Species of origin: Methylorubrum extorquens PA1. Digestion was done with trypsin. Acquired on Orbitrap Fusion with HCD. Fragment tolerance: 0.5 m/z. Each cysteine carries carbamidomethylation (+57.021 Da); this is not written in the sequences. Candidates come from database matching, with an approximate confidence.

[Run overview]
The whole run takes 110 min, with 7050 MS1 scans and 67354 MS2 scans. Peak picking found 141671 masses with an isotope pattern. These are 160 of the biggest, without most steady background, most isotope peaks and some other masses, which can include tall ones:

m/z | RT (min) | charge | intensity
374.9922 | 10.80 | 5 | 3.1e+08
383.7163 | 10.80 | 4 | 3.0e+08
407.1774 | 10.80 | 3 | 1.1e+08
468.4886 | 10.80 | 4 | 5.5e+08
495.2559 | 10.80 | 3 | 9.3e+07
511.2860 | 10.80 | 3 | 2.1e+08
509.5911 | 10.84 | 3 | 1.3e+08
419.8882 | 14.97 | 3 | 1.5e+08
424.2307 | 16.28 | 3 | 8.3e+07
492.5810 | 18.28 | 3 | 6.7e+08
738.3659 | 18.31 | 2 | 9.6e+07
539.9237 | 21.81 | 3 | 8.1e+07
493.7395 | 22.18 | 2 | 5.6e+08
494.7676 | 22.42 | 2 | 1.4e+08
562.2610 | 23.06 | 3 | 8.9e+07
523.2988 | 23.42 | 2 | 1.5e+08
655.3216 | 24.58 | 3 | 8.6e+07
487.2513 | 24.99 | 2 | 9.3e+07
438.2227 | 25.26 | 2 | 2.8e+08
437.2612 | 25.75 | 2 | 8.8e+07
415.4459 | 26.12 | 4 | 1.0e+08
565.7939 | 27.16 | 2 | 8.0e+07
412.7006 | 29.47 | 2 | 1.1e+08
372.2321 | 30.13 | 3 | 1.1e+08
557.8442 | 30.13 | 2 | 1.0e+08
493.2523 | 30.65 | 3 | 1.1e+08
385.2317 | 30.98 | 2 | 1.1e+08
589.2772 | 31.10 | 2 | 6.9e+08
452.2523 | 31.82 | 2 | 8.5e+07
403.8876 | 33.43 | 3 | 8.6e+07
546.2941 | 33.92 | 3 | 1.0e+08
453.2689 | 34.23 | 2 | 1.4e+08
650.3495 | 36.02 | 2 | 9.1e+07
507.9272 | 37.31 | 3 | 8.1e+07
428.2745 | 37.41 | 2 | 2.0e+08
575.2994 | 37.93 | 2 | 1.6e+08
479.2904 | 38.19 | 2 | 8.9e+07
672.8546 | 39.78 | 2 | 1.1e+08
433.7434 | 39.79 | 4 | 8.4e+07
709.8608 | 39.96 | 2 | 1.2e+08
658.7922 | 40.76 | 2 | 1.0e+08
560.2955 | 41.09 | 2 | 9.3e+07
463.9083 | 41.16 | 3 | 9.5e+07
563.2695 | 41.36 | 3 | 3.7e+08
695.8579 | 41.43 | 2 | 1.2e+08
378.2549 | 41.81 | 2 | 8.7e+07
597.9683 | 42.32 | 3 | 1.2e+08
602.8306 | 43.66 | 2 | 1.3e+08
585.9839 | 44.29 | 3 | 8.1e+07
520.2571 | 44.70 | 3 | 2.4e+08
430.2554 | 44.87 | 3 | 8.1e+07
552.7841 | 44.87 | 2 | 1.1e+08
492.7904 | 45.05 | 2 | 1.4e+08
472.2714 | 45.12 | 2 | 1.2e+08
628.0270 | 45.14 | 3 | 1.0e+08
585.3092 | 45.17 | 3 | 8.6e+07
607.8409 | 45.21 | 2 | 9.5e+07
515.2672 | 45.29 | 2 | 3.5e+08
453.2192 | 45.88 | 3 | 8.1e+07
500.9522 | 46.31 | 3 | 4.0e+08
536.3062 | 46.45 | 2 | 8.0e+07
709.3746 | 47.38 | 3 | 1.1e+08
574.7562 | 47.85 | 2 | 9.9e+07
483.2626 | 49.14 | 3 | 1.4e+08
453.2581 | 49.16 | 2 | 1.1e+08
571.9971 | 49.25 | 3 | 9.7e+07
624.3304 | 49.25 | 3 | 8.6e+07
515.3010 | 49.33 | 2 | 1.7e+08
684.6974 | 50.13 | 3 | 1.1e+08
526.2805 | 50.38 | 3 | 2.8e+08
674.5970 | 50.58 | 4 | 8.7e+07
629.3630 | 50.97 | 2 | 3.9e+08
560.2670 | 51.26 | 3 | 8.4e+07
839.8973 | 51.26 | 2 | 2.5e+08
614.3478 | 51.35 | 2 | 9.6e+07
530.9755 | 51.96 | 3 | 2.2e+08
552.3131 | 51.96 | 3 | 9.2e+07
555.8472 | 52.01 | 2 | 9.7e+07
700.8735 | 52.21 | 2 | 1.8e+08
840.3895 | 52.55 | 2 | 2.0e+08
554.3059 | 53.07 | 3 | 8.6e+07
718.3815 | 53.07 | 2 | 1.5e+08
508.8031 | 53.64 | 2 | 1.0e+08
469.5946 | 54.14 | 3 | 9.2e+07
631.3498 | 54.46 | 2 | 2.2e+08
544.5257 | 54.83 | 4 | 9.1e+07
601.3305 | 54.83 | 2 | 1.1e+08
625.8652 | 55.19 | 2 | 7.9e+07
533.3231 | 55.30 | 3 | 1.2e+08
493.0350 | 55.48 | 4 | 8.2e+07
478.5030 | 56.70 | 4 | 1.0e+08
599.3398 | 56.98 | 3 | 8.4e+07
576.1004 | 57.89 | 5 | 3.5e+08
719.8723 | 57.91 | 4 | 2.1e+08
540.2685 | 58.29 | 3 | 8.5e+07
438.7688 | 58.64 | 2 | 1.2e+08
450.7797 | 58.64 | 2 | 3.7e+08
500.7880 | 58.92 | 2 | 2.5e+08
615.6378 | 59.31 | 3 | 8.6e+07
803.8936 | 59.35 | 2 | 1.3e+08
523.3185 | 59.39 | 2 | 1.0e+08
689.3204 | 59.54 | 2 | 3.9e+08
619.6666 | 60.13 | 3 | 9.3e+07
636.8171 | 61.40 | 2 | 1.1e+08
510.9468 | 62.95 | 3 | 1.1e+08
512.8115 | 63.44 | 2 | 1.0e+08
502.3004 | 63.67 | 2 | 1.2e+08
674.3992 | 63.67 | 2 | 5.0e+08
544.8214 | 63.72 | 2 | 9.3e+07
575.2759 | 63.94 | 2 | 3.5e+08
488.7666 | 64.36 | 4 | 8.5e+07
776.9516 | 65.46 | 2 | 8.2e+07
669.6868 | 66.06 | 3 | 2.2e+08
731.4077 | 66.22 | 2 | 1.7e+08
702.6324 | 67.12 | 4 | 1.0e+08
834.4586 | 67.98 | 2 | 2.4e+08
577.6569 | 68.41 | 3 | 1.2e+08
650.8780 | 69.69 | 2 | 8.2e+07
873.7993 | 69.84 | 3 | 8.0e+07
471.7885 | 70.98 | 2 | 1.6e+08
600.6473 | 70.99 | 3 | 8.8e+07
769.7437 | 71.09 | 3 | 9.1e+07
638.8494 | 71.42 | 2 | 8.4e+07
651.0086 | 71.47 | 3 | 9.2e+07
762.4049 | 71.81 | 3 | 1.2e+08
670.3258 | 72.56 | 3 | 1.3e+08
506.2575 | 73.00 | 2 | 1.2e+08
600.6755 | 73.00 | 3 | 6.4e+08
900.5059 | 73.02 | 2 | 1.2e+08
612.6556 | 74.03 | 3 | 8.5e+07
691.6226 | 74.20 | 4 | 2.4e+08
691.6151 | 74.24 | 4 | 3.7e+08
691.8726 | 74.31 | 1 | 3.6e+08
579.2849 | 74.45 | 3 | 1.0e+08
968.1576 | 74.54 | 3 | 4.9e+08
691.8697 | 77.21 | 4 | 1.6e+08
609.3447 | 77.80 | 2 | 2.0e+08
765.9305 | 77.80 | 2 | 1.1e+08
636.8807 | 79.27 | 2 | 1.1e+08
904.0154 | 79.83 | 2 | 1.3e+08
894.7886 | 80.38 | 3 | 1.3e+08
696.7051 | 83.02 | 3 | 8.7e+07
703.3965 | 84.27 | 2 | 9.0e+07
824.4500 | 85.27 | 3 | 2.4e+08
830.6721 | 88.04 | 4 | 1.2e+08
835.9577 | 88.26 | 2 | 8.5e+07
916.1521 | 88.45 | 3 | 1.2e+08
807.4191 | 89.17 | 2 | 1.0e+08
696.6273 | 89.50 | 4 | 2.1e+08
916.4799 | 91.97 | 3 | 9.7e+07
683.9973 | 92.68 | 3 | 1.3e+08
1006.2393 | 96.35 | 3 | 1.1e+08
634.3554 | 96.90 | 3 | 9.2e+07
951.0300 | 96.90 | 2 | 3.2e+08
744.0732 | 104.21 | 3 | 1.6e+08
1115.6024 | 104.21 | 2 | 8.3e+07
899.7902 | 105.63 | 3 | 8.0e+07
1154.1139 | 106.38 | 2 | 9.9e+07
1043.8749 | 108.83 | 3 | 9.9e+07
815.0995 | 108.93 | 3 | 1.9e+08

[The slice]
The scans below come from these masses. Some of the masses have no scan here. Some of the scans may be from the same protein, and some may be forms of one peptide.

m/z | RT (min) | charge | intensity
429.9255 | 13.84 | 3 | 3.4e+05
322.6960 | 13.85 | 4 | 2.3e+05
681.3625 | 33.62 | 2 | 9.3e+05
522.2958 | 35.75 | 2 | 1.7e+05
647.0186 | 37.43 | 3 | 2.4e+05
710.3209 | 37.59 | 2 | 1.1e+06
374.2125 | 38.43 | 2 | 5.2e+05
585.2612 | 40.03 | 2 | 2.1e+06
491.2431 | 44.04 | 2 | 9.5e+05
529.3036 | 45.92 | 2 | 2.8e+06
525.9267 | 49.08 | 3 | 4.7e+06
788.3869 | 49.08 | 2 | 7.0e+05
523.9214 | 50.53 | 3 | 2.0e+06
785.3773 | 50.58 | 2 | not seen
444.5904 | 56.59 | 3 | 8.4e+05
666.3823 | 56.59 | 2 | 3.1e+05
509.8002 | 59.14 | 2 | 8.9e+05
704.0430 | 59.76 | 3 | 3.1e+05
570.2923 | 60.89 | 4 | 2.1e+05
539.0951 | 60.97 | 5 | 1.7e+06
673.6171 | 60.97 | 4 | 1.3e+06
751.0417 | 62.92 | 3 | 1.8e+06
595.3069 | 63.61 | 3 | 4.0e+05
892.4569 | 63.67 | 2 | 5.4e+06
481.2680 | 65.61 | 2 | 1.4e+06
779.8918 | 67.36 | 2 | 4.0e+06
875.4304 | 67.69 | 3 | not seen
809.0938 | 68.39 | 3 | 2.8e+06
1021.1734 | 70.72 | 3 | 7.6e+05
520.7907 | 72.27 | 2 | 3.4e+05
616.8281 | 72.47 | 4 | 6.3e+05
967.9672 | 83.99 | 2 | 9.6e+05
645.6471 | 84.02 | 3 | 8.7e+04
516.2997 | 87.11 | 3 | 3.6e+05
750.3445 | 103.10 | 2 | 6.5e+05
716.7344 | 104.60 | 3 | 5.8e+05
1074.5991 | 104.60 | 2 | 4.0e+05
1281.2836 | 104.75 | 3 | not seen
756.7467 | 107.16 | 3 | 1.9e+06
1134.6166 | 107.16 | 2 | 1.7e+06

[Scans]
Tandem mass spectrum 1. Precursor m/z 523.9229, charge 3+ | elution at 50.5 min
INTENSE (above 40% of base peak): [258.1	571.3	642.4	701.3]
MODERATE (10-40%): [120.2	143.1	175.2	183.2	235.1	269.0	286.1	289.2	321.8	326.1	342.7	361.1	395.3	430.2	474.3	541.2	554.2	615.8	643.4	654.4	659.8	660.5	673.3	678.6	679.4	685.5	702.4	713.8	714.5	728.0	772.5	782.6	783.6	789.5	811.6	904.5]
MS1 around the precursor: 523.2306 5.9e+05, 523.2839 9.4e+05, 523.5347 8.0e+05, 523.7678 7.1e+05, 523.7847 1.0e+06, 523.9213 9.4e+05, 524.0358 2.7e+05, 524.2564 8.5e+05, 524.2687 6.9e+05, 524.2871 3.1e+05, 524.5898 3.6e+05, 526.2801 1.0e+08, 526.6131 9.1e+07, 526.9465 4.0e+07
Assignments: y(1) +R 175.2, y(3) +GE 361.1, y(4) +I 474.3, y(5) +P 571.3, y(6) +N 685.5, y(7) +S 772.5, b(5) 554.2, b(6) +F 701.3, y(12)-H2O^2+ 642.4, a(6) 673.3, y(2)-H2O or y(5)^2+ 286.1, b(6) 13C 702.4
First choice: MHVDAFPSNPIGER
Confidence in the match: confident

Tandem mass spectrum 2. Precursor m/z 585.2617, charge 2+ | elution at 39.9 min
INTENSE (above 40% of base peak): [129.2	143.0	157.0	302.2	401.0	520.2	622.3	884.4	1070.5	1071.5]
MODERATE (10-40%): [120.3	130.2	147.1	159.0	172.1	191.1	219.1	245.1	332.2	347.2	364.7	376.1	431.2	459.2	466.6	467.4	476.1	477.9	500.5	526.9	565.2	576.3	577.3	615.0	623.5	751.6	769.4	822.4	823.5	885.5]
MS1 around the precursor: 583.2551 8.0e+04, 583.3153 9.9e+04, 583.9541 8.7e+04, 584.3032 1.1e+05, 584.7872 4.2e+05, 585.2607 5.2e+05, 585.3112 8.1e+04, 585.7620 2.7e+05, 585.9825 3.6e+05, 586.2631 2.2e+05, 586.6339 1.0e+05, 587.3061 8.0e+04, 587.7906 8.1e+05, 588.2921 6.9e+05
Assignments: y(1) +K 147.1, y(3) +AE 347.2, y(5) +SM 565.2, y(6) +G 622.3, y(7) +F 769.4, y(8) +D 884.4, y(10) +GE 1070.5, b(2) +VG 157.0, y(10)-H2O^2+ 526.9, a(2) or y(1)-H2O 129.2, precursor-H2O^2+ 576.3, imm F 120.3, y(8) 13C 885.5, y(10) 13C 1071.5
First choice: VGEDFGSMAEK
Confidence in the match: confident

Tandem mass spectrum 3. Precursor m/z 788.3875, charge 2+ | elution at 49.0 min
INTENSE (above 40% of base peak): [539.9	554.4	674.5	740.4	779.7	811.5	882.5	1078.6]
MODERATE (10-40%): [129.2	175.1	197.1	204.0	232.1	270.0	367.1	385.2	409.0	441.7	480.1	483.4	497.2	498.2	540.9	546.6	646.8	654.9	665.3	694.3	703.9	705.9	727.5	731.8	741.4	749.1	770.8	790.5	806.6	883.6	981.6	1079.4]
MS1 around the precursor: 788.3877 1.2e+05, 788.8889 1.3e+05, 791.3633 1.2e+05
Assignments: y(1) +R 175.1, y(4) +AHN 497.2, y(5) +G 554.4, y(6) +W 740.4, y(7) +A 811.5, y(8) +A 882.5, y(8)^2+ 441.7, y(9) +V 981.6, y(10) +P 1078.6, y(10)^2+ 539.9, y(13)^2+ +GPD 674.5, y(14)^2+ +D 731.8, b(5) 498.2, b(7) +PV 694.3, b(5)-H2O 480.1, precursor-H2O^2+ 779.7, y(6) 13C 741.4, y(8) 13C 883.6
First choice: IDGPDPVAAWGAHNR
Confidence in the match: confident

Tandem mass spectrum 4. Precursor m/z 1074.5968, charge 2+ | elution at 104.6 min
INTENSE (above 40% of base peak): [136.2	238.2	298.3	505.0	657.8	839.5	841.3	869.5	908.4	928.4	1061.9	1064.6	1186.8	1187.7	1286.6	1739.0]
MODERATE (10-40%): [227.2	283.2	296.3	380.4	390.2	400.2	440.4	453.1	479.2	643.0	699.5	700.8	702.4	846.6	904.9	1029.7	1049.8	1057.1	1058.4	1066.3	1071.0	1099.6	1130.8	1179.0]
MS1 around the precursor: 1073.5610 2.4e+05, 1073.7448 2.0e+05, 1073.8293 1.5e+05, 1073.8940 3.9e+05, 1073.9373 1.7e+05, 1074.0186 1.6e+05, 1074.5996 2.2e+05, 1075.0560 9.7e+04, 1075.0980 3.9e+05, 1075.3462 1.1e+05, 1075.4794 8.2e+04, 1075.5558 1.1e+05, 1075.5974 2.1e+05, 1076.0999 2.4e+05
Assignments: y(3) +QPR 400.2, y(6) +LAD 699.5, y(8) +GI 869.5, y(11) +GEM 1186.8, y(16)^2+ 841.3, b(3) +LAL 298.3, b(9)-NH3 846.6, b(12)-H2O 1130.8, y(11) 13C 1187.7
First choice: LALLGPNALVGEMGILADQPR
Confidence in the match: fairly confident

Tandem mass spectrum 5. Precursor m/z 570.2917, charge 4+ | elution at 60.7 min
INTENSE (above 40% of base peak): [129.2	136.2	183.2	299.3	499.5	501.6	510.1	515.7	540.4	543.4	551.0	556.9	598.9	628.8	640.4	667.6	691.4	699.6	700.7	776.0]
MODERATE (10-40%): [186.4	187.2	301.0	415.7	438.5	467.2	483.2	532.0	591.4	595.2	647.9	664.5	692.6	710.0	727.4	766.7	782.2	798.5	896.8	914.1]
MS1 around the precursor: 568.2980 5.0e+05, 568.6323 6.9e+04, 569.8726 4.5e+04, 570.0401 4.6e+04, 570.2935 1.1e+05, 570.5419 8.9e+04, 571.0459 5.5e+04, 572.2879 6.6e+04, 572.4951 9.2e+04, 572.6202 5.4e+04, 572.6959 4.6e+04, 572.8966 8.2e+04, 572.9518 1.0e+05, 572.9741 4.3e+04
Assignments: -
First choice: no reliable match

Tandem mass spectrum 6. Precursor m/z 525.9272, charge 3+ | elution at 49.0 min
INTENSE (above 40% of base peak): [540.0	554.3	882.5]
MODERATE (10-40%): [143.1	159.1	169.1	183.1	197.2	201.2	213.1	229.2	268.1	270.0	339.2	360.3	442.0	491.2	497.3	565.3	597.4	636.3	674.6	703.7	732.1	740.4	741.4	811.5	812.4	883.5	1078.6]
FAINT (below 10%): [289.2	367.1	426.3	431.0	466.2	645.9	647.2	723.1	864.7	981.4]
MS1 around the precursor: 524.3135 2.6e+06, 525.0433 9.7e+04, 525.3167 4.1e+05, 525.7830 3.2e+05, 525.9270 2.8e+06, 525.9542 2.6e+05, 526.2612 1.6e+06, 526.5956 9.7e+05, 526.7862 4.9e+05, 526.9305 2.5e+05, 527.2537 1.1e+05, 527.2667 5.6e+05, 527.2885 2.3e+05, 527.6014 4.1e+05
Same neutral mass as scan 3, in a different charge state and at about the same time. The peaks in common include that scan's y(7), y(8), y(8)^2+, y(9), y(10), y(10)^2+, y(13)^2+ and y(14)^2+.
Assignments: y(2) +NR 289.2, y(3) +H 426.3, y(4) +A 497.3, y(5) +G 554.3, y(6) +W 740.4, y(7) +A 811.5, y(8) +A 882.5, y(8)^2+ 442.0, y(9) +V 981.4, y(9)^2+ 491.2, y(10) +P 1078.6, y(10)^2+ 540.0, y(10)^3+ 360.3, y(11)^2+ +D 597.4, y(12)^2+ +P 645.9, y(12)^3+ 431.0, y(13)^2+ +G 674.6, y(14)^2+ +D 732.1, b(2) +ID 229.2, y(14)-H2O^2+ 723.1, b(3)-H2O 268.1, a(2) 201.2, imm W 159.1, y(6) 13C 741.4, y(7) 13C 812.4, y(8) 13C 883.5
First choice: IDGPDPVAAWGAHNR
Confidence in the match: confident

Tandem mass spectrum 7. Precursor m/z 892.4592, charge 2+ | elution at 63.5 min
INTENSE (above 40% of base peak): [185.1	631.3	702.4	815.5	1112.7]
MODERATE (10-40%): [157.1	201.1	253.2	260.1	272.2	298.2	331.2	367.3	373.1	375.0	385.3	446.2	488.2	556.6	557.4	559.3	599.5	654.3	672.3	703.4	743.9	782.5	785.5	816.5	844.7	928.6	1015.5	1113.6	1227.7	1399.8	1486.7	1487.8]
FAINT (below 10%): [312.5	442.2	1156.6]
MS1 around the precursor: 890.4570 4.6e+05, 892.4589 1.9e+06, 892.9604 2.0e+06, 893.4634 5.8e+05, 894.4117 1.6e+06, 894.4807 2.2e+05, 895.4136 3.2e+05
Assignments: y(3) +PSK 331.2, y(4) +D 446.2, y(6) +GQ 631.3, y(7) +A 702.4, y(8) +L 815.5, y(9) +L 928.6, y(10) +S 1015.5, y(11) +P 1112.7, y(12) +D 1227.7, y(14) +GD 1399.8, y(15) +S 1486.7, y(15)^2+ 743.9, b(2) +LA 185.1, b(3) +I 298.2, b(4) +S 385.3, b(5) +G 442.2, b(6) +D 557.4, b(7) +D 672.3, b(4)-H2O 367.3, b(7)-H2O 654.3, a(2) 157.1, y(7) 13C 703.4, y(8) 13C 816.5, y(11) 13C 1113.6, y(15) 13C 1487.8
First choice: LAISGDDPSLLAGQDPSK
Confidence in the match: confident

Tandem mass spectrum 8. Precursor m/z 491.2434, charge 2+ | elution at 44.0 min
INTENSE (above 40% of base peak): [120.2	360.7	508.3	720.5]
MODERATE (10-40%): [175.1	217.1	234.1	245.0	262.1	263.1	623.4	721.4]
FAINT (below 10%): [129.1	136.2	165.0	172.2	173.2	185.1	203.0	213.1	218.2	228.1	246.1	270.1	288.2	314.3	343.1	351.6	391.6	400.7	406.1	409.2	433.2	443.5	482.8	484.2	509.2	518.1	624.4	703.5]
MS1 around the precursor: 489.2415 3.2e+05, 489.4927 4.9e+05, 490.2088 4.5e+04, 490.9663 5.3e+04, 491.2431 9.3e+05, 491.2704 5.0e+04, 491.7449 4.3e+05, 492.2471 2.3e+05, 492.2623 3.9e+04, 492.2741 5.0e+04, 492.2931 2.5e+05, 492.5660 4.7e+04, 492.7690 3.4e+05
Assignments: y(1) +R 175.1, y(2) +I 288.2, y(4) +GY 508.3, y(5) +D 623.4, y(6) +P 720.5, y(6)^2+ 360.7, b(2) +FN 262.1, y(2)-H2O 270.1, y(3)-H2O 433.2, b(2)-NH3 245.0, a(2) 234.1, imm Y 136.2, y(4) 13C 509.2, y(5) 13C 624.4, y(6) 13C 721.4
First choice: FNPDGYIR
Confidence in the match: confident

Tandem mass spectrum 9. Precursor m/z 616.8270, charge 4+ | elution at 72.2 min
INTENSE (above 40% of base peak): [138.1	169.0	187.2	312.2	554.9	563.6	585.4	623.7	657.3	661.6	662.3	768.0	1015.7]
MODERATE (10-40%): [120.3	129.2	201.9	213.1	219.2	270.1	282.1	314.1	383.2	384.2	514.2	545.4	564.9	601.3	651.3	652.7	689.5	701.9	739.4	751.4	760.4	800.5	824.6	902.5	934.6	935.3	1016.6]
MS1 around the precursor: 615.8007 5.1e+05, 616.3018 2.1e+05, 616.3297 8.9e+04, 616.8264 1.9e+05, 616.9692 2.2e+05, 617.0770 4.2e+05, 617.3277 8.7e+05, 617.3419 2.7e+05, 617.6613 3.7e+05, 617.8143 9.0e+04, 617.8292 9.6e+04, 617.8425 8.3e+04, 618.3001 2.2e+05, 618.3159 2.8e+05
Assignments: y(4) 514.2, y(18)^2+ 934.6, y(18)^3+ 623.7, y(19)^3+ +T 657.3, b(4) 383.2, b(8) 751.4, b(19)^2+ 902.5, a(2) 187.2, y(2) or b(3) 312.2, imm F 120.3
First choice: DVPALTPGDAASLKPGTVLFSDHR
Confidence in the match: fairly confident

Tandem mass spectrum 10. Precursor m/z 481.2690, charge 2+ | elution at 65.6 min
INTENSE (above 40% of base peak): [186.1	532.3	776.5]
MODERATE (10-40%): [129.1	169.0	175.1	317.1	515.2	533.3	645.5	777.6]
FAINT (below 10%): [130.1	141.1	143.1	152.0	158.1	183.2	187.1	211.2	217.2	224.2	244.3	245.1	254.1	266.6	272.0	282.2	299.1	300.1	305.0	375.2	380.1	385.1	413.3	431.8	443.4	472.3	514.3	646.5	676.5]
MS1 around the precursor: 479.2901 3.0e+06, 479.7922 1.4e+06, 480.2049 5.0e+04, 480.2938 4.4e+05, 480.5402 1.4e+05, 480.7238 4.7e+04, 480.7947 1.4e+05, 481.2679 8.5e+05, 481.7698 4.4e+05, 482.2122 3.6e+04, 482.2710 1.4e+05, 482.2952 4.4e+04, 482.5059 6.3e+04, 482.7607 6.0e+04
Assignments: y(1) +R 175.1, y(4) +PLF 532.3, y(4)^2+ 266.6, y(5) +L 645.5, y(6) +M 776.5, b(2) +GQ 186.1, b(3) +M 317.1, y(4)-H2O 514.3, y(4)-NH3 515.2, b(2)-NH3 169.0, b(3)-H2O 299.1, b(3)-NH3 300.1, b(4)-NH3 413.3, precursor-H2O^2+ 472.3, y(4) 13C 533.3, y(5) 13C 646.5, y(6) 13C 777.6
First choice: GQMLPLFR
Confidence in the match: confident

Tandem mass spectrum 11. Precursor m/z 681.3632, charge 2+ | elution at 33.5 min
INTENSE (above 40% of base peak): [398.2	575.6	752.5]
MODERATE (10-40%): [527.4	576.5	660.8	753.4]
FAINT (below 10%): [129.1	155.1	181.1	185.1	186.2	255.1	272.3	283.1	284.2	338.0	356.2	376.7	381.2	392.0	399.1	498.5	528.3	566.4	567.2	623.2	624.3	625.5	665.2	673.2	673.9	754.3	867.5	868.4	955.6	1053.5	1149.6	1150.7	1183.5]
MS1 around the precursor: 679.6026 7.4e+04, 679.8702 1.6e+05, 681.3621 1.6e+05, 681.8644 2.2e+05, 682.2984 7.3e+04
Assignments: y(2) +PR 272.3, y(5) +PAS 527.4, y(8) +PGA 752.5, y(8)^2+ 376.7, y(9) +D 867.5, y(10)^2+ +Q 498.5, y(12) +PG 1149.6, y(12)^2+ 575.6, y(2)-NH3 255.1, a(2) 185.1, y(5) 13C 528.3
First choice: LVPGQDPGAPASPR
Confidence in the match: fairly confident

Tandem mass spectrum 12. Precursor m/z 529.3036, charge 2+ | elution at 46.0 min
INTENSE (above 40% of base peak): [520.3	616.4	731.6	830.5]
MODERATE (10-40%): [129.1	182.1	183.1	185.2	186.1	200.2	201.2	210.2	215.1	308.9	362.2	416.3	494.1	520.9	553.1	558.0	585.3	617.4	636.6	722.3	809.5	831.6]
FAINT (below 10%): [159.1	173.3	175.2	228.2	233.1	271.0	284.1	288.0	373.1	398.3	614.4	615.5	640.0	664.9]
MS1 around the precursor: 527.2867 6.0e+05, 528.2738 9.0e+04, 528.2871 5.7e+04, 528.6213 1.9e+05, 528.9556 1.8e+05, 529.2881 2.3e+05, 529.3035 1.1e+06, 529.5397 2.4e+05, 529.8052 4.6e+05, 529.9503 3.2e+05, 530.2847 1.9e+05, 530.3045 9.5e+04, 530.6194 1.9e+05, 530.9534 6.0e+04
Assignments: y(1) +R 175.2, y(3) +QL 416.3, y(5) +SL 616.4, y(5)^2+ 308.9, y(6) +D 731.6, y(7) +V 830.5, b(2) +QV 228.2, y(2)-NH3 271.0, y(3)-H2O 398.3, b(2)-H2O 210.2, a(2) 200.2, precursor-H2O^2+ 520.3, y(5) 13C 617.4, y(7) 13C 831.6
First choice: QVVDSLQLR
Confidence in the match: confident

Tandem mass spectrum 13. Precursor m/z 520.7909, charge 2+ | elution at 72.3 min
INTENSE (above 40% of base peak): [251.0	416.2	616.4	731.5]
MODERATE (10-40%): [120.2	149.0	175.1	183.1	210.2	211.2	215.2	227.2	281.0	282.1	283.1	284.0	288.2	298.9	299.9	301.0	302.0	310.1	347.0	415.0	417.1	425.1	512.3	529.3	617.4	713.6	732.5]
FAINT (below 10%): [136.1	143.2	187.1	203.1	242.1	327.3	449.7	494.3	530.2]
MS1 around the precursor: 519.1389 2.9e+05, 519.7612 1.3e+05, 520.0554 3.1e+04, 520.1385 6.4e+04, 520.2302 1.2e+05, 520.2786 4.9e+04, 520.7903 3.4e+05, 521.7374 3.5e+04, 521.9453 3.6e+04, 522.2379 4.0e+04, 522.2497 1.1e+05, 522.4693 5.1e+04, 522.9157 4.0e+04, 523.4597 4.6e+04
Relative to scan 12, the neutral mass is about 17.03 Da lighter. Shared peaks include that scan's y(1), y(3), y(5) and y(6).
Assignments: y(1) +R 175.1, y(2) +L 288.2, y(3) +Q 416.2, y(4) +L 529.3, y(5) +S 616.4, y(6) +D 731.5, b(3) +[Gln->pyro-Glu]-QVV 310.1, b(4) +D 425.1, b(5)-H2O 494.3, a(2) 183.1, a(3) 282.1, y(3) 13C 417.1, y(4) 13C 530.2, y(5) 13C 617.4, y(6) 13C 732.5
First choice: [Gln->pyro-Glu]-QVVDSLQLR
Confidence in the match: confident

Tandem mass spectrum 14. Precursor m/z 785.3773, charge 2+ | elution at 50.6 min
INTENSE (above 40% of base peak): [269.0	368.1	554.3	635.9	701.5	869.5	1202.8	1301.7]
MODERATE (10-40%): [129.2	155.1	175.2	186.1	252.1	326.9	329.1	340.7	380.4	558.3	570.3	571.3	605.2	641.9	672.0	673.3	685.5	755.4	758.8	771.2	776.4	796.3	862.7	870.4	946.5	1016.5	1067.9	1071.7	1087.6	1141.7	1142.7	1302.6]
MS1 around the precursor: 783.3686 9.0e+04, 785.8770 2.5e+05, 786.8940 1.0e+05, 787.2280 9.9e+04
The same neutral mass as scan 1, at another charge and at about the same time. The peaks in common include that scan's b(5), b(6), y(1), y(5) and y(6).
Assignments: y(1) +R 175.2, y(5) 571.3, y(6) +N 685.5, y(8) +PS 869.5, y(9) +F 1016.5, y(10) +A 1087.6, y(11) +D 1202.8, y(12) +V 1301.7, b(2) +MH 269.0, b(3) +V 368.1, b(5) +DA 554.3, b(6) +F 701.5, y(7)-NH3 755.4, a(6) 673.3, precursor-H2O^2+ 776.4, y(8) 13C 870.4, y(12) 13C 1302.6
First choice: MHVDAFPSNPIGER
Confidence in the match: confident

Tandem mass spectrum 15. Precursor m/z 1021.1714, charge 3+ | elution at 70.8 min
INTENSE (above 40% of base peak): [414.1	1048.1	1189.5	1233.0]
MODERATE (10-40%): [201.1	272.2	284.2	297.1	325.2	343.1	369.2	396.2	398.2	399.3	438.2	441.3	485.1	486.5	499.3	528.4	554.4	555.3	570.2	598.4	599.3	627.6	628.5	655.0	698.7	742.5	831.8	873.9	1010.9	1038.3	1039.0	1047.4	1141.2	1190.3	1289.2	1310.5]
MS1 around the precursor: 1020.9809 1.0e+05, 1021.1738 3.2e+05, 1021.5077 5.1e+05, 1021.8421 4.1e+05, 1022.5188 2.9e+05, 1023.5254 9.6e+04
Assignments: y(5) 570.2, y(6) +G 627.6, y(7) +N[Deamidated] 742.5, y(19)^2+ 1047.4, y(19)^3+ 698.7, y(21)^2+ +PW 1189.5, y(22)^2+ +S 1233.0, y(23)^2+ +L 1289.2, b(4) 343.1, b(5) +A 414.1, b(6) +A 485.1, b(7) +L 598.4, b(4)-H2O 325.2, b(5)-H2O 396.2, y(2) or b(3) 272.2, y(6) 13C 628.5
First choice: AAEAAALSPWPGYTEPDYTQTVN[Deamidated]GVAKPR
Confidence in the match: leaning

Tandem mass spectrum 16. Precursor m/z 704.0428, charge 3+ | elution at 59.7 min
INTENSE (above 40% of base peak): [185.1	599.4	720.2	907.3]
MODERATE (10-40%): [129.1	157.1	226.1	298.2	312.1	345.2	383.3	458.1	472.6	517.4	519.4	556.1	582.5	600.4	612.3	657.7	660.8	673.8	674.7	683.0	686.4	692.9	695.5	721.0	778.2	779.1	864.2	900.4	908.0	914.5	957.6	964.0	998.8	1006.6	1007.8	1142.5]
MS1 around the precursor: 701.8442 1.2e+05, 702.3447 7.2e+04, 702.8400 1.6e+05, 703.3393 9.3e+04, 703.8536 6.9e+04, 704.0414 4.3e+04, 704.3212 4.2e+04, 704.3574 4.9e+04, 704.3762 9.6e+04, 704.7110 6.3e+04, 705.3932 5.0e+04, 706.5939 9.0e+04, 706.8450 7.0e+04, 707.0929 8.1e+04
Relative to scan 7, this peptide measures about 326.20 Da heavier. The peaks in common include scan 7's b(2) and b(3). Shifted by that mass, divided by the ion's charge: that scan's y(3) to 657.7 (y(6) here), y(6) to 957.6 (y(9) here), y(15)^2+ to 907.3 (y(18)^2+ here).
Assignments: y(3) +VAR 345.2, y(6) +PSK 657.7, y(8) +QD 900.4, y(9) +G 957.6, y(14)^2+ 720.2, y(18)^2+ 907.3, y(19)^2+ +I 964.0, b(2) +LA 185.1, b(3) +I 298.2, a(2) or y(1)-H2O 157.1
First choice: LAISGDDPSLLAGQDPSKVAR
Confidence in the match: fairly confident

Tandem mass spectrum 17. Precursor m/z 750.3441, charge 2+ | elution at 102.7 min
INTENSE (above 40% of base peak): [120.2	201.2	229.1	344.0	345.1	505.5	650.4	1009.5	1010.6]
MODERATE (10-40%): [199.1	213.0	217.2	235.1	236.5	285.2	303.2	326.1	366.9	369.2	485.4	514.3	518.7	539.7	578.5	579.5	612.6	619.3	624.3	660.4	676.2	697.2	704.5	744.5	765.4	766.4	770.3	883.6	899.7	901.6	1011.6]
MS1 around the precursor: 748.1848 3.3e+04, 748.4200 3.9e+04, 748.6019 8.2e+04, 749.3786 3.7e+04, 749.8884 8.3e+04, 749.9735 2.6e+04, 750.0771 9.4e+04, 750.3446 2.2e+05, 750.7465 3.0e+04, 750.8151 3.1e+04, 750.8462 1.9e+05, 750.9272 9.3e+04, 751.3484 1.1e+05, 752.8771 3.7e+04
Assignments: y(2) +QR 303.2, y(5) +AFE 650.4, y(6) +D 765.4, y(8) +PF 1009.5, y(8)^2+ 505.5, b(2) +DL 229.1, b(3) +D 344.0, y(2)-H2O 285.2, b(3)-H2O 326.1, a(2) 201.2, imm F 120.2
First choice: DLDFPFDAFEQR
Confidence in the match: confident

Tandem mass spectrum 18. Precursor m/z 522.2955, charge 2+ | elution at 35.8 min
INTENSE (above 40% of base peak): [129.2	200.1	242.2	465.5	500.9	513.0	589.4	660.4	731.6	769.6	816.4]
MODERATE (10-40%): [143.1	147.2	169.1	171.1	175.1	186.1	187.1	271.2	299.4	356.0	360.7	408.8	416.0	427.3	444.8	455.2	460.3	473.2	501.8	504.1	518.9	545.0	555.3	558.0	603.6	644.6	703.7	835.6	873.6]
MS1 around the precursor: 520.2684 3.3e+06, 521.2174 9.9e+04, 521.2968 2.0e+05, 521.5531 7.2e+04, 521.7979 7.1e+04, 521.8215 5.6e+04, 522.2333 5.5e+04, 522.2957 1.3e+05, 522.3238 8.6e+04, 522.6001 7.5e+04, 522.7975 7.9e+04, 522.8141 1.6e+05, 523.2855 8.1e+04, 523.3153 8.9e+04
Assignments: y(1) +R 175.1, y(4) +TLA 460.3, y(5) +E 589.4, y(6) +A 660.4, y(7) +A 731.6, y(9) +AA 873.6, b(2) +LG 171.1, b(3) +A 242.2, b(6) +AAA 455.2, a(2) 143.1, a(6) 427.3, precursor-H2O^2+ 513.0
First choice: LGAAAAETLAR
Confidence in the match: confident

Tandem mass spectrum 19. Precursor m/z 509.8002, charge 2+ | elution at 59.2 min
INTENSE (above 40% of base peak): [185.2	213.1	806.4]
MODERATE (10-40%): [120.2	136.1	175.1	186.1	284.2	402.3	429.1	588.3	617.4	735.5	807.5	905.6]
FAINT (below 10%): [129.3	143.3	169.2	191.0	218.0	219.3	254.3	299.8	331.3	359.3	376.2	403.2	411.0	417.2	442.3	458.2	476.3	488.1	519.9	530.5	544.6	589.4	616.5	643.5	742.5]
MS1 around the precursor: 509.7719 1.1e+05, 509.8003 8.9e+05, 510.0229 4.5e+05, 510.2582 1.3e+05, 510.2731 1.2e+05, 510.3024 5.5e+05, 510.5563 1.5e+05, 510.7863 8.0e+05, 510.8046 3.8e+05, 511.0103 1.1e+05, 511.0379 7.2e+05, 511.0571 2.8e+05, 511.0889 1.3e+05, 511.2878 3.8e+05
Assignments: y(2) +AK 218.0, y(3) +L 331.3, y(4) +A 402.3, y(6) +AD 588.3, y(7) +F 735.5, y(8) +A 806.4, y(9) +V 905.6, b(2) +IV 213.1, b(3) +A 284.2, b(6) +FAD 617.4, y(7)-H2O^2+ 359.3, a(2) 185.2, imm F 120.2, y(8) 13C 807.5
First choice: IVAFADALAK
Confidence in the match: confident

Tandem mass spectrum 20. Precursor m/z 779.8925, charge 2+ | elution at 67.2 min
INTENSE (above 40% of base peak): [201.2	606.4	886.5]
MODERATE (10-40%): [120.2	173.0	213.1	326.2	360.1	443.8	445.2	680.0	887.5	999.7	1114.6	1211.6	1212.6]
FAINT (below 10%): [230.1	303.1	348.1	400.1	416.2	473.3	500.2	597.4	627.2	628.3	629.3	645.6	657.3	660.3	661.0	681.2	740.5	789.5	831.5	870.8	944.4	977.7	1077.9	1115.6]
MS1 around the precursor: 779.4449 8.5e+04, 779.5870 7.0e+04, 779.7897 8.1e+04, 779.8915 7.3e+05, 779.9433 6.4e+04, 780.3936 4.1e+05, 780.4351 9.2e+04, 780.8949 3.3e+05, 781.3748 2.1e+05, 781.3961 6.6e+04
Assignments: y(4) 416.2, y(6) +DE 660.3, y(7) +E 789.5, y(8) +P 886.5, y(8)^2+ 443.8, y(9) +L 999.7, y(9)^2+ 500.2, y(10) +D 1114.6, y(11) +P 1211.6, y(11)^2+ 606.4, y(12)^2+ +F 680.0, b(2) +TV 201.2, b(3) +F 348.1, b(4) +P 445.2, y(11)-H2O^2+ 597.4, a(2) 173.0, a(6) 645.6, imm F 120.2, y(8) 13C 887.5, y(11) 13C 1212.6
First choice: TVFPDLPEDEAVAR
Confidence in the match: confident

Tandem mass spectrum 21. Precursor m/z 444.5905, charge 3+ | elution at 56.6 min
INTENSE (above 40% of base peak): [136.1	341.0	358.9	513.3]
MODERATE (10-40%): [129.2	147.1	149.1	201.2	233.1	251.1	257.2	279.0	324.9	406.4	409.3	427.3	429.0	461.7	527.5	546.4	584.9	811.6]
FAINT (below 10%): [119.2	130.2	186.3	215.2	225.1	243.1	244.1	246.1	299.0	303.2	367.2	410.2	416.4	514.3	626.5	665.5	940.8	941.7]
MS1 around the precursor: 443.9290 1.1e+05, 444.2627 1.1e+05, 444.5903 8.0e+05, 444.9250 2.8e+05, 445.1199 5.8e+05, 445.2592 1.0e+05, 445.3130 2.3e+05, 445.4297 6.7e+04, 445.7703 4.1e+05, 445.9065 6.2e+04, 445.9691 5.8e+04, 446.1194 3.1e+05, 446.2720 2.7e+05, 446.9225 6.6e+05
Assignments: y(1) +K 147.1, y(2) +V 246.1, y(3) +G 303.2, y(4) +L 416.4, y(5) +P 513.3, y(5)^2+ 257.2, y(6) +L 626.5, y(8) +GK 811.6, y(8)^2+ 406.4, y(9) +E 940.8, y(10)^2+ +L 527.5, b(2) +YD 279.0, y(1)-H2O 129.2, a(2) 251.1, imm Y 136.1, y(5) 13C 514.3
First choice: YDLEGKLPLGVK
Confidence in the match: confident

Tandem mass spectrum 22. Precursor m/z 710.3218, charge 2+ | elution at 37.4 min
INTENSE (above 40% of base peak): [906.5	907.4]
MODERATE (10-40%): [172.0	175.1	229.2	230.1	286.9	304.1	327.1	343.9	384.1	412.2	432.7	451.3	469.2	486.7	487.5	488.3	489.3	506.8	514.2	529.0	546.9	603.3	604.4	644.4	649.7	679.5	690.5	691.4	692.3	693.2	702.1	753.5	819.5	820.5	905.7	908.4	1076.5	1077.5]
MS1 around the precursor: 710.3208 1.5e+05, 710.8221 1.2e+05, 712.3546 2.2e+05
Assignments: y(1) +R 175.1, y(2) +E 304.1, y(4) +LA 488.3, y(5) +D 603.3, y(7) +ES 819.5, y(8) +S 906.5, y(10) +GL 1076.5, b(2) +NG 172.0, b(3) +G 229.2, b(6) +DGL 514.2, b(4)-NH3 327.1, b(5)-NH3 384.1, y(7) 13C 820.5, y(10) 13C 1077.5
First choice: NGGDGLSESDLAER
Confidence in the match: confident

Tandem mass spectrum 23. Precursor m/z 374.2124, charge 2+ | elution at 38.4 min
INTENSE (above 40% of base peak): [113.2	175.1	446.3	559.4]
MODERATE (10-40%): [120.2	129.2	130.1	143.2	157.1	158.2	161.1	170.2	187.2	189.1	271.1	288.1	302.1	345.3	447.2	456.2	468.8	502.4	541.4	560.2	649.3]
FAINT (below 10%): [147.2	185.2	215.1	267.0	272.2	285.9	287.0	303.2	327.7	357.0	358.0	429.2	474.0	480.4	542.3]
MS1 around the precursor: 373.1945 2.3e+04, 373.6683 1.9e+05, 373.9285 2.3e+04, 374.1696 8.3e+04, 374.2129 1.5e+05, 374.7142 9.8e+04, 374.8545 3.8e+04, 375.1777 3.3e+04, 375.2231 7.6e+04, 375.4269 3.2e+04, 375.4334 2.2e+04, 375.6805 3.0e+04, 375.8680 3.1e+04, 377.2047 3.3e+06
Assignments: y(1) +R 175.1, y(2) +L 288.1, y(3) +G 345.3, y(4) +T 446.3, y(5) +L 559.4, b(2) +GM 189.1, b(3) +L 302.1, y(1)-H2O 157.1, y(4)-NH3 429.2, y(5)-H2O 541.4, a(2) 161.1, y(4) 13C 447.2, y(5) 13C 560.2
First choice: GMLTGLR
Confidence in the match: confident

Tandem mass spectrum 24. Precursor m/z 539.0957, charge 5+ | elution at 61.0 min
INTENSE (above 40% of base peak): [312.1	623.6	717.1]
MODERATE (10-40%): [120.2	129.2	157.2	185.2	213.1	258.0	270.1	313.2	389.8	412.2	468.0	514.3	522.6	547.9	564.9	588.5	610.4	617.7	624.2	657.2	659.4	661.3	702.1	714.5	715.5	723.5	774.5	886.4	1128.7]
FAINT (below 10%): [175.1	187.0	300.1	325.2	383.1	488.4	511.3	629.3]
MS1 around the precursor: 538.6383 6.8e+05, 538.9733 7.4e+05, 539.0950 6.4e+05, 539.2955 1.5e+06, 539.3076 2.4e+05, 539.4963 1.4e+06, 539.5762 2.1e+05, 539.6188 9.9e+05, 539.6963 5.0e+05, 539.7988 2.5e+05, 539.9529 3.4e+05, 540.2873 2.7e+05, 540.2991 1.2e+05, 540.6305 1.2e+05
Compared with scan 9, the neutral mass is about 227.16 Da heavier. Shared peaks include scan 9's y(4), y(18)^3+ and y(19)^3+. Moved by the same mass: scan 9's b(4) to 610.4 (b(6) here).
Assignments: y(1) +R 175.1, y(2) +H 312.1, y(4) +SD 514.3, y(5) +F 661.3, y(6) +L 774.5, y(10) 1128.7, y(10)^2+ 564.9, y(17)^2+ 886.4, y(18)^3+ +P 623.6, y(19)^3+ +T 657.2, b(6) 610.4, b(7) +L 723.5, y(1)-H2O 157.2, b(3)-H2O 325.2, imm F 120.2
First choice: VKDVPALTPGDAASLKPGTVLFSDHR
Confidence in the match: confident

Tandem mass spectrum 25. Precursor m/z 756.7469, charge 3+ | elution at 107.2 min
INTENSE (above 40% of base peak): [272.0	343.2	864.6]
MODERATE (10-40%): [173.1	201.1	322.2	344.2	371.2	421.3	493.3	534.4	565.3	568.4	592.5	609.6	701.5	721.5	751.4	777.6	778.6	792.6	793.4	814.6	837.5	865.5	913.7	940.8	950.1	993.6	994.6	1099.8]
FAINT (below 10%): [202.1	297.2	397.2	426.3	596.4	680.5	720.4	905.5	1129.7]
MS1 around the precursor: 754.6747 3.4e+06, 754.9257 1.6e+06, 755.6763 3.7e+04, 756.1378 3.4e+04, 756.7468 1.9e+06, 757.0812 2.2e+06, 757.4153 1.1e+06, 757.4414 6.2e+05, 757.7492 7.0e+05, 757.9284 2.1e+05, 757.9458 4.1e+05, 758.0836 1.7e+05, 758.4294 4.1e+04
Assignments: y(2) +FR 322.2, y(3) +V 421.3, y(4) +L 534.4, y(6) +SV 720.4, y(7) +G 777.6, y(8) +S 864.6, y(9) +E 993.6, b(2) +AE 201.1, b(3) +A 272.0, b(4) +V 371.2, b(7) +PGA 596.4, y(19)-H2O^2+ 940.8, a(2) 173.1, a(4) 343.2, a(7) 568.4, y(7) 13C 778.6, y(8) 13C 865.5, y(9) 13C 994.6
First choice: AEAVPGAPGLVEALESGSVLVFR
Confidence in the match: confident

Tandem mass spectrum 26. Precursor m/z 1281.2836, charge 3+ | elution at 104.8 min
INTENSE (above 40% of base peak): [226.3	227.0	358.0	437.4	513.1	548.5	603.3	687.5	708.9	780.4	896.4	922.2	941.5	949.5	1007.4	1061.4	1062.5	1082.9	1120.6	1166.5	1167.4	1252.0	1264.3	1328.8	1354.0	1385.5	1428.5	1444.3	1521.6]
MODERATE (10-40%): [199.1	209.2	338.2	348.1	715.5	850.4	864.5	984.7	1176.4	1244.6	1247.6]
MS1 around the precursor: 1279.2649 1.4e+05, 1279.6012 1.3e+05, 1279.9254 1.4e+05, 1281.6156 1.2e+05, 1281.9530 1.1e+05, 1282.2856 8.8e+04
Assignments: -
First choice: unknown

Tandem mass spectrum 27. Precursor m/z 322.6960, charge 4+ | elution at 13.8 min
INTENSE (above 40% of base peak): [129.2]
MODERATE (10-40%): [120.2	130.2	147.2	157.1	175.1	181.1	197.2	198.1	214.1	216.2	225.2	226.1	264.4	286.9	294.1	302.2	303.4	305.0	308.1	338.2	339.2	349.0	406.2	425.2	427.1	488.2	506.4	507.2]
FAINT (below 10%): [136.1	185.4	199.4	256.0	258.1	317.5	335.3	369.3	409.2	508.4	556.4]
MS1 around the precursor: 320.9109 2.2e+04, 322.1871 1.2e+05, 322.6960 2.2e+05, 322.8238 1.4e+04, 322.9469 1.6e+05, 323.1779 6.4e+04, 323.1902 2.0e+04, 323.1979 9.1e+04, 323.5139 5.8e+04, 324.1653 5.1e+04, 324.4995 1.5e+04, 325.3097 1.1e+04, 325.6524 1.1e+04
Assignments: y(1) +K 147.2, y(5) 506.4, b(6)^2+ 335.3, y(1)-H2O 129.2, a(2) 157.1
First choice: LANKLELGSSKK
Confidence in the match: confident

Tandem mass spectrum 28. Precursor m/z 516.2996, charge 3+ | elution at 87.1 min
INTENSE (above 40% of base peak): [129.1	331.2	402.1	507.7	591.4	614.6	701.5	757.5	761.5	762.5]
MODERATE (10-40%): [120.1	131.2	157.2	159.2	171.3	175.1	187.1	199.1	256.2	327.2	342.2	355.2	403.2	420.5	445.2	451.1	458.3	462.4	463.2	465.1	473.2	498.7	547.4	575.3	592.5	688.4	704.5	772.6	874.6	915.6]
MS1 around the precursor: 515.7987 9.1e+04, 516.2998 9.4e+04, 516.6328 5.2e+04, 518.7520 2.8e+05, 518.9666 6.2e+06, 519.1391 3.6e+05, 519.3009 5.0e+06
Assignments: y(3) +ALK 331.2, y(6) +VLA 614.6, y(7) +S 701.5, y(8) +A 772.6, b(6) 575.3, b(7) +L 688.4, y(1)-H2O 129.1, b(8)-H2O 757.5, b(10)-H2O^2+ 458.3
First choice: LPGYSGLSASVLAALK
Confidence in the match: fairly confident

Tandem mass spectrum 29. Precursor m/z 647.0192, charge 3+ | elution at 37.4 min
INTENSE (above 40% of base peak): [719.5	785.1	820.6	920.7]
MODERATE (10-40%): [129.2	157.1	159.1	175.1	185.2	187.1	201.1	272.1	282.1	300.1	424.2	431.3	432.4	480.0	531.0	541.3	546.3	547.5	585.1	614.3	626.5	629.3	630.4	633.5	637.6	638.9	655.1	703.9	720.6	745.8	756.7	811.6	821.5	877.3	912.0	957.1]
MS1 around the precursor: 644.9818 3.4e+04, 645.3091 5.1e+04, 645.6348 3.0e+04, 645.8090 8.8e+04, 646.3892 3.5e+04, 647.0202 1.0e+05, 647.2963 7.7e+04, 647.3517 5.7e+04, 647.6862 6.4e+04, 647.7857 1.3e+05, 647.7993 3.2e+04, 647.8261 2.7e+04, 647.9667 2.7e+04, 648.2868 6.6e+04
Assignments: y(3) +KRK 431.3, y(4) +D 546.3, y(12)^2+ 756.7, y(13)^2+ +G 785.1, y(14)^2+ +A 820.6, y(14)^3+ 547.5, y(15)^2+ +L 877.3, y(15)^3+ 585.1, y(16)^2+ +S 920.7, y(16)^3+ 614.3, b(2) +VS 187.1, b(3) +L 300.1, y(1)-H2O 129.2, y(14)-H2O^2+ 811.6, b(3)-H2O 282.1, b(12)-H2O^2+ 638.9, b(14)-H2O^2+ 745.8, a(2) 159.1, a(3) 272.1, y(3) 13C 432.4
First choice: VSLAGTSYRPFDVDKRK
Confidence in the match: fairly confident

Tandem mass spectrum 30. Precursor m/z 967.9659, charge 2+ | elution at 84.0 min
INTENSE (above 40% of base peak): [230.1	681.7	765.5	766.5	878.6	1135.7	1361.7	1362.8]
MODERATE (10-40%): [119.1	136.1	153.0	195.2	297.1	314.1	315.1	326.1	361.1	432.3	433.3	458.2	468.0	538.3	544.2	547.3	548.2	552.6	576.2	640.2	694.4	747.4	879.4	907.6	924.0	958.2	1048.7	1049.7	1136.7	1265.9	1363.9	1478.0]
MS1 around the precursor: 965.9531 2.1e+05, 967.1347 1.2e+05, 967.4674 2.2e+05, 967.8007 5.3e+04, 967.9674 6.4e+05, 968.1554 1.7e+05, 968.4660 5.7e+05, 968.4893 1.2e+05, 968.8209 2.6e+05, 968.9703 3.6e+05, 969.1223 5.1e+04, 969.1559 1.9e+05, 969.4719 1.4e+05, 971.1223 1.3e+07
Assignments: y(2) +WR 361.1, y(3) +A 432.3, y(4) +D 547.3, y(5) +F 694.4, y(6) +A 765.5, y(7) +I 878.6, y(9) +GL 1048.7, y(10) +S 1135.7, y(12) +PE 1361.7, y(12)^2+ 681.7, y(6)-H2O 747.4, y(7) 13C 879.4
First choice: EAASTNPESGLIAFDAWR
Confidence in the match: confident

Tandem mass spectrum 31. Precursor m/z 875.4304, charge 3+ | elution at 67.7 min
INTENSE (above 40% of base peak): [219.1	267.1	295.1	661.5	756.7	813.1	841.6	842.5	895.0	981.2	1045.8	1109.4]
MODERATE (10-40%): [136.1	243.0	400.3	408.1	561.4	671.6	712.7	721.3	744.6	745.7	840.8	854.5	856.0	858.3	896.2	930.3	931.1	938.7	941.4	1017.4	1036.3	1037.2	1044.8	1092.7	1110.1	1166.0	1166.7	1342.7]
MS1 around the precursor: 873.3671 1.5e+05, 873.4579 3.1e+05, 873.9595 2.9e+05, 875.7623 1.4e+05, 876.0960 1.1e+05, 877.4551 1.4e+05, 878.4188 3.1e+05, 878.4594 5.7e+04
Assignments: y(3) +PQR 400.3, y(6) +EKS 744.6, y(7) +P 841.6, y(12)^2+ 671.6, y(13)^2+ +V 721.3, y(14)^2+ +A 756.7, y(15)^2+ +I 813.1, y(17)^2+ +AY 930.3, y(19)^2+ +QT 1044.8, y(20)^2+ +E 1109.4, y(21)^2+ +L 1166.0, b(2) +YM 295.1, b(3) +L 408.1, b(17)^2+ 941.4, b(10)-H2O 1166.7, a(2) 267.1, imm Y 136.1, y(6) 13C 745.7
First choice: YMLEQTAYIAVADQADPEKSPQR
Confidence in the match: tentative
Other candidates: YMLEQTAYLAVADQADPEKSPQR (tentative)

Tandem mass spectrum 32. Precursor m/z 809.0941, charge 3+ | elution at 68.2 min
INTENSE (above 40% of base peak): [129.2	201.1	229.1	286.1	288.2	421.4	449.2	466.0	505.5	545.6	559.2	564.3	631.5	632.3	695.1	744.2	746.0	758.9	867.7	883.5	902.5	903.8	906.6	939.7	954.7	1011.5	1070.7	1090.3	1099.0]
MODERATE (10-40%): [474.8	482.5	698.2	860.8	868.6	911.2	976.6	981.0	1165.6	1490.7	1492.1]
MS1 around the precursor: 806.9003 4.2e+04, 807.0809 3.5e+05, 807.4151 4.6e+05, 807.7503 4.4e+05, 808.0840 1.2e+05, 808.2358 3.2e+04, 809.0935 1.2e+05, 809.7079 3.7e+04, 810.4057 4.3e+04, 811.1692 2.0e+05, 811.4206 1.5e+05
Assignments: y(2) +IR 288.2, y(5) +IDD 631.5, y(8) +GTL 902.5, y(13) 1490.7, y(13)^2+ 746.0, y(15)^2+ +TK 860.8, y(16)^2+ +S 903.8, y(17)^2+ +A 939.7, y(19)^2+ +YV 1070.7, y(20)^2+ +G 1099.0, b(2) +VE 229.1, b(3) +G 286.1, b(4) +Y 449.2, b(13)^2+ 698.2, b(18)^2+ 954.7, a(2) 201.1
First choice: VEGYVASTKPLSYQGTLIDDIR
Confidence in the match: confident

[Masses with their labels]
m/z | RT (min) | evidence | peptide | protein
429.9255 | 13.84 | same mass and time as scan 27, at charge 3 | LANKLELGSSKK | Uncharacterized protein (A0A1S1P4F2)
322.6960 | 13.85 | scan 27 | LANKLELGSSKK | Uncharacterized protein (A0A1S1P4F2)
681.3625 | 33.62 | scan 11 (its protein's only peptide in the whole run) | LVPGQDPGAPASPR | DUF1467 family protein (A0AAX3WLR4) (rests on one peptide)
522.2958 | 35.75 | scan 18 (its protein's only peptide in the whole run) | LGAAAAETLAR | P1 family peptidase (A0AAX3WD12) (rests on one peptide)
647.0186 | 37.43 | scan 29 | VSLAGTSYRPFDVDKRK | 3-deoxy-D-manno-oct-2-ulosonic acid (Kdo) hydroxylase (A0A2N9AJ37)
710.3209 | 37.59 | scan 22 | NGGDGLSESDLAER | Aminopeptidase (A0A2N9ANG4)
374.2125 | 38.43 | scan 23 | GMLTGLR | Uncharacterized protein (A0A2N9ATB1)
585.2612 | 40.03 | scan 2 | VGEDFGSMAEK | 3-deoxy-D-manno-oct-2-ulosonic acid (Kdo) hydroxylase (A0A2N9AJ37)
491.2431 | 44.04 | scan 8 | FNPDGYIR | Uncharacterized protein (A0A2N9ATB1)
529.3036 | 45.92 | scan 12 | QVVDSLQLR | Uncharacterized protein (A0A2N9ATB1)
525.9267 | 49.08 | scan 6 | IDGPDPVAAWGAHNR | Aminopeptidase (A0A2N9ANG4)
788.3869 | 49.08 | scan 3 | IDGPDPVAAWGAHNR | Aminopeptidase (A0A2N9ANG4)
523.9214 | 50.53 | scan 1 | MHVDAFPSNPIGER | 3-deoxy-D-manno-oct-2-ulosonic acid (Kdo) hydroxylase (A0A2N9AJ37)
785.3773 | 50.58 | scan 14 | MHVDAFPSNPIGER | 3-deoxy-D-manno-oct-2-ulosonic acid (Kdo) hydroxylase (A0A2N9AJ37)
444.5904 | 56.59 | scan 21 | YDLEGKLPLGVK | Uncharacterized protein (A0A1S1P4F2)
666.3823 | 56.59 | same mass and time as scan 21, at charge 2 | YDLEGKLPLGVK | Uncharacterized protein (A0A1S1P4F2)
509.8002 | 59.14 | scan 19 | IVAFADALAK | Uncharacterized protein (A0A1S1P4F2)
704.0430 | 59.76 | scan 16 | LAISGDDPSLLAGQDPSKVAR | Aminopeptidase (A0A2N9ANG4)
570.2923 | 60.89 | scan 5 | not assigned | -
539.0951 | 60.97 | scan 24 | VKDVPALTPGDAASLKPGTVLFSDHR | Uncharacterized protein (A0A1S1P4F2)
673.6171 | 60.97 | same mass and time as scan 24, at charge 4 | VKDVPALTPGDAASLKPGTVLFSDHR | Uncharacterized protein (A0A1S1P4F2)
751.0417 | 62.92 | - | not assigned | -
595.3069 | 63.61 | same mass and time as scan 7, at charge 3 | LAISGDDPSLLAGQDPSK | Aminopeptidase (A0A2N9ANG4)
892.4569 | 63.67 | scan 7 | LAISGDDPSLLAGQDPSK | Aminopeptidase (A0A2N9ANG4)
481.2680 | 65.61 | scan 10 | GQMLPLFR | Uncharacterized protein (A0A2N9ATB1)
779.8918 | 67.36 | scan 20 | TVFPDLPEDEAVAR | Aminopeptidase (A0A2N9ANG4)
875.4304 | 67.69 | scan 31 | YMLEQTAYIAVADQADPEKSPQR (I or L uncertain) | 3-deoxy-D-manno-oct-2-ulosonic acid (Kdo) hydroxylase (A0A2N9AJ37)
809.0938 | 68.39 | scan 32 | VEGYVASTKPLSYQGTLIDDIR | Aminopeptidase (A0A2N9ANG4)
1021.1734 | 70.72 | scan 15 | AAEAAALSPWPGYTEPDYTQTVN[Deamidated]GVAKPR (uncertain) | Uncharacterized protein (A0A1S1P4F2), if the peptide is right
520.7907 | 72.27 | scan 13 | [Gln->pyro-Glu]-QVVDSLQLR | Uncharacterized protein (A0A2N9ATB1)
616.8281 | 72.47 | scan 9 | DVPALTPGDAASLKPGTVLFSDHR | Uncharacterized protein (A0A1S1P4F2)
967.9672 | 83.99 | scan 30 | EAASTNPESGLIAFDAWR | Uncharacterized protein (A0A1S1P4F2)
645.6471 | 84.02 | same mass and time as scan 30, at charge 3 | EAASTNPESGLIAFDAWR | Uncharacterized protein (A0A1S1P4F2)
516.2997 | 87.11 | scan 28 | LPGYSGLSASVLAALK | 3-deoxy-D-manno-oct-2-ulosonic acid (Kdo) hydroxylase (A0A2N9AJ37)
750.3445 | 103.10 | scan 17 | DLDFPFDAFEQR | 3-deoxy-D-manno-oct-2-ulosonic acid (Kdo) hydroxylase (A0A2N9AJ37)
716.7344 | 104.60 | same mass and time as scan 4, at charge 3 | LALLGPNALVGEMGILADQPR | Crp/Fnr family transcriptional regulator (A0A1S1P8M8)
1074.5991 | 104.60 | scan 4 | LALLGPNALVGEMGILADQPR | Crp/Fnr family transcriptional regulator (A0A1S1P8M8)
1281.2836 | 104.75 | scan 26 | not assigned | -
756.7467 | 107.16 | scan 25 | AEAVPGAPGLVEALESGSVLVFR | 3-deoxy-D-manno-oct-2-ulosonic acid (Kdo) hydroxylase (A0A2N9AJ37)
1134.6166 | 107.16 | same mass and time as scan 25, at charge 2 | AEAVPGAPGLVEALESGSVLVFR | 3-deoxy-D-manno-oct-2-ulosonic acid (Kdo) hydroxylase (A0A2N9AJ37)

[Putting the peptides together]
- Scans 1, 2, 14, 17, 25, 28, 29 and 31: 7 peptides of 3-deoxy-D-manno-oct-2-ulosonic acid (Kdo) hydroxylase (TK0001_0757, A0A2N9AJ37, Methylorubrum extorquens). These scans cover residues 39-73, 135-151, 161-174, 194-204, 209-224 and 283-305 of its 317 residues.
- Scans 3, 6, 7, 16, 20, 22 and 32: 6 peptides of Aminopeptidase (TK0001_2231, A0A2N9ANG4, Methylorubrum extorquens). These scans cover residues 107-127, 163-176, 187-201, 268-289 and 366-379 of its 419 residues.
- Scans 8, 10, 12, 13 and 23: 4 peptides of Uncharacterized protein (KEC54_11315, A0A2N9ATB1, Methylorubrum extorquens). These scans cover residues 163-169, 293-300 and 311-327 of its 327 residues.
- Scans 9, 19, 21, 24, 27 and 30: 6 peptides of Uncharacterized protein (BK022_18835, A0A1S1P4F2, Methylorubrum extorquens). These scans cover residues 47-90, 202-225 and 351-360 of its 361 residues. Scan 15 may belong here too.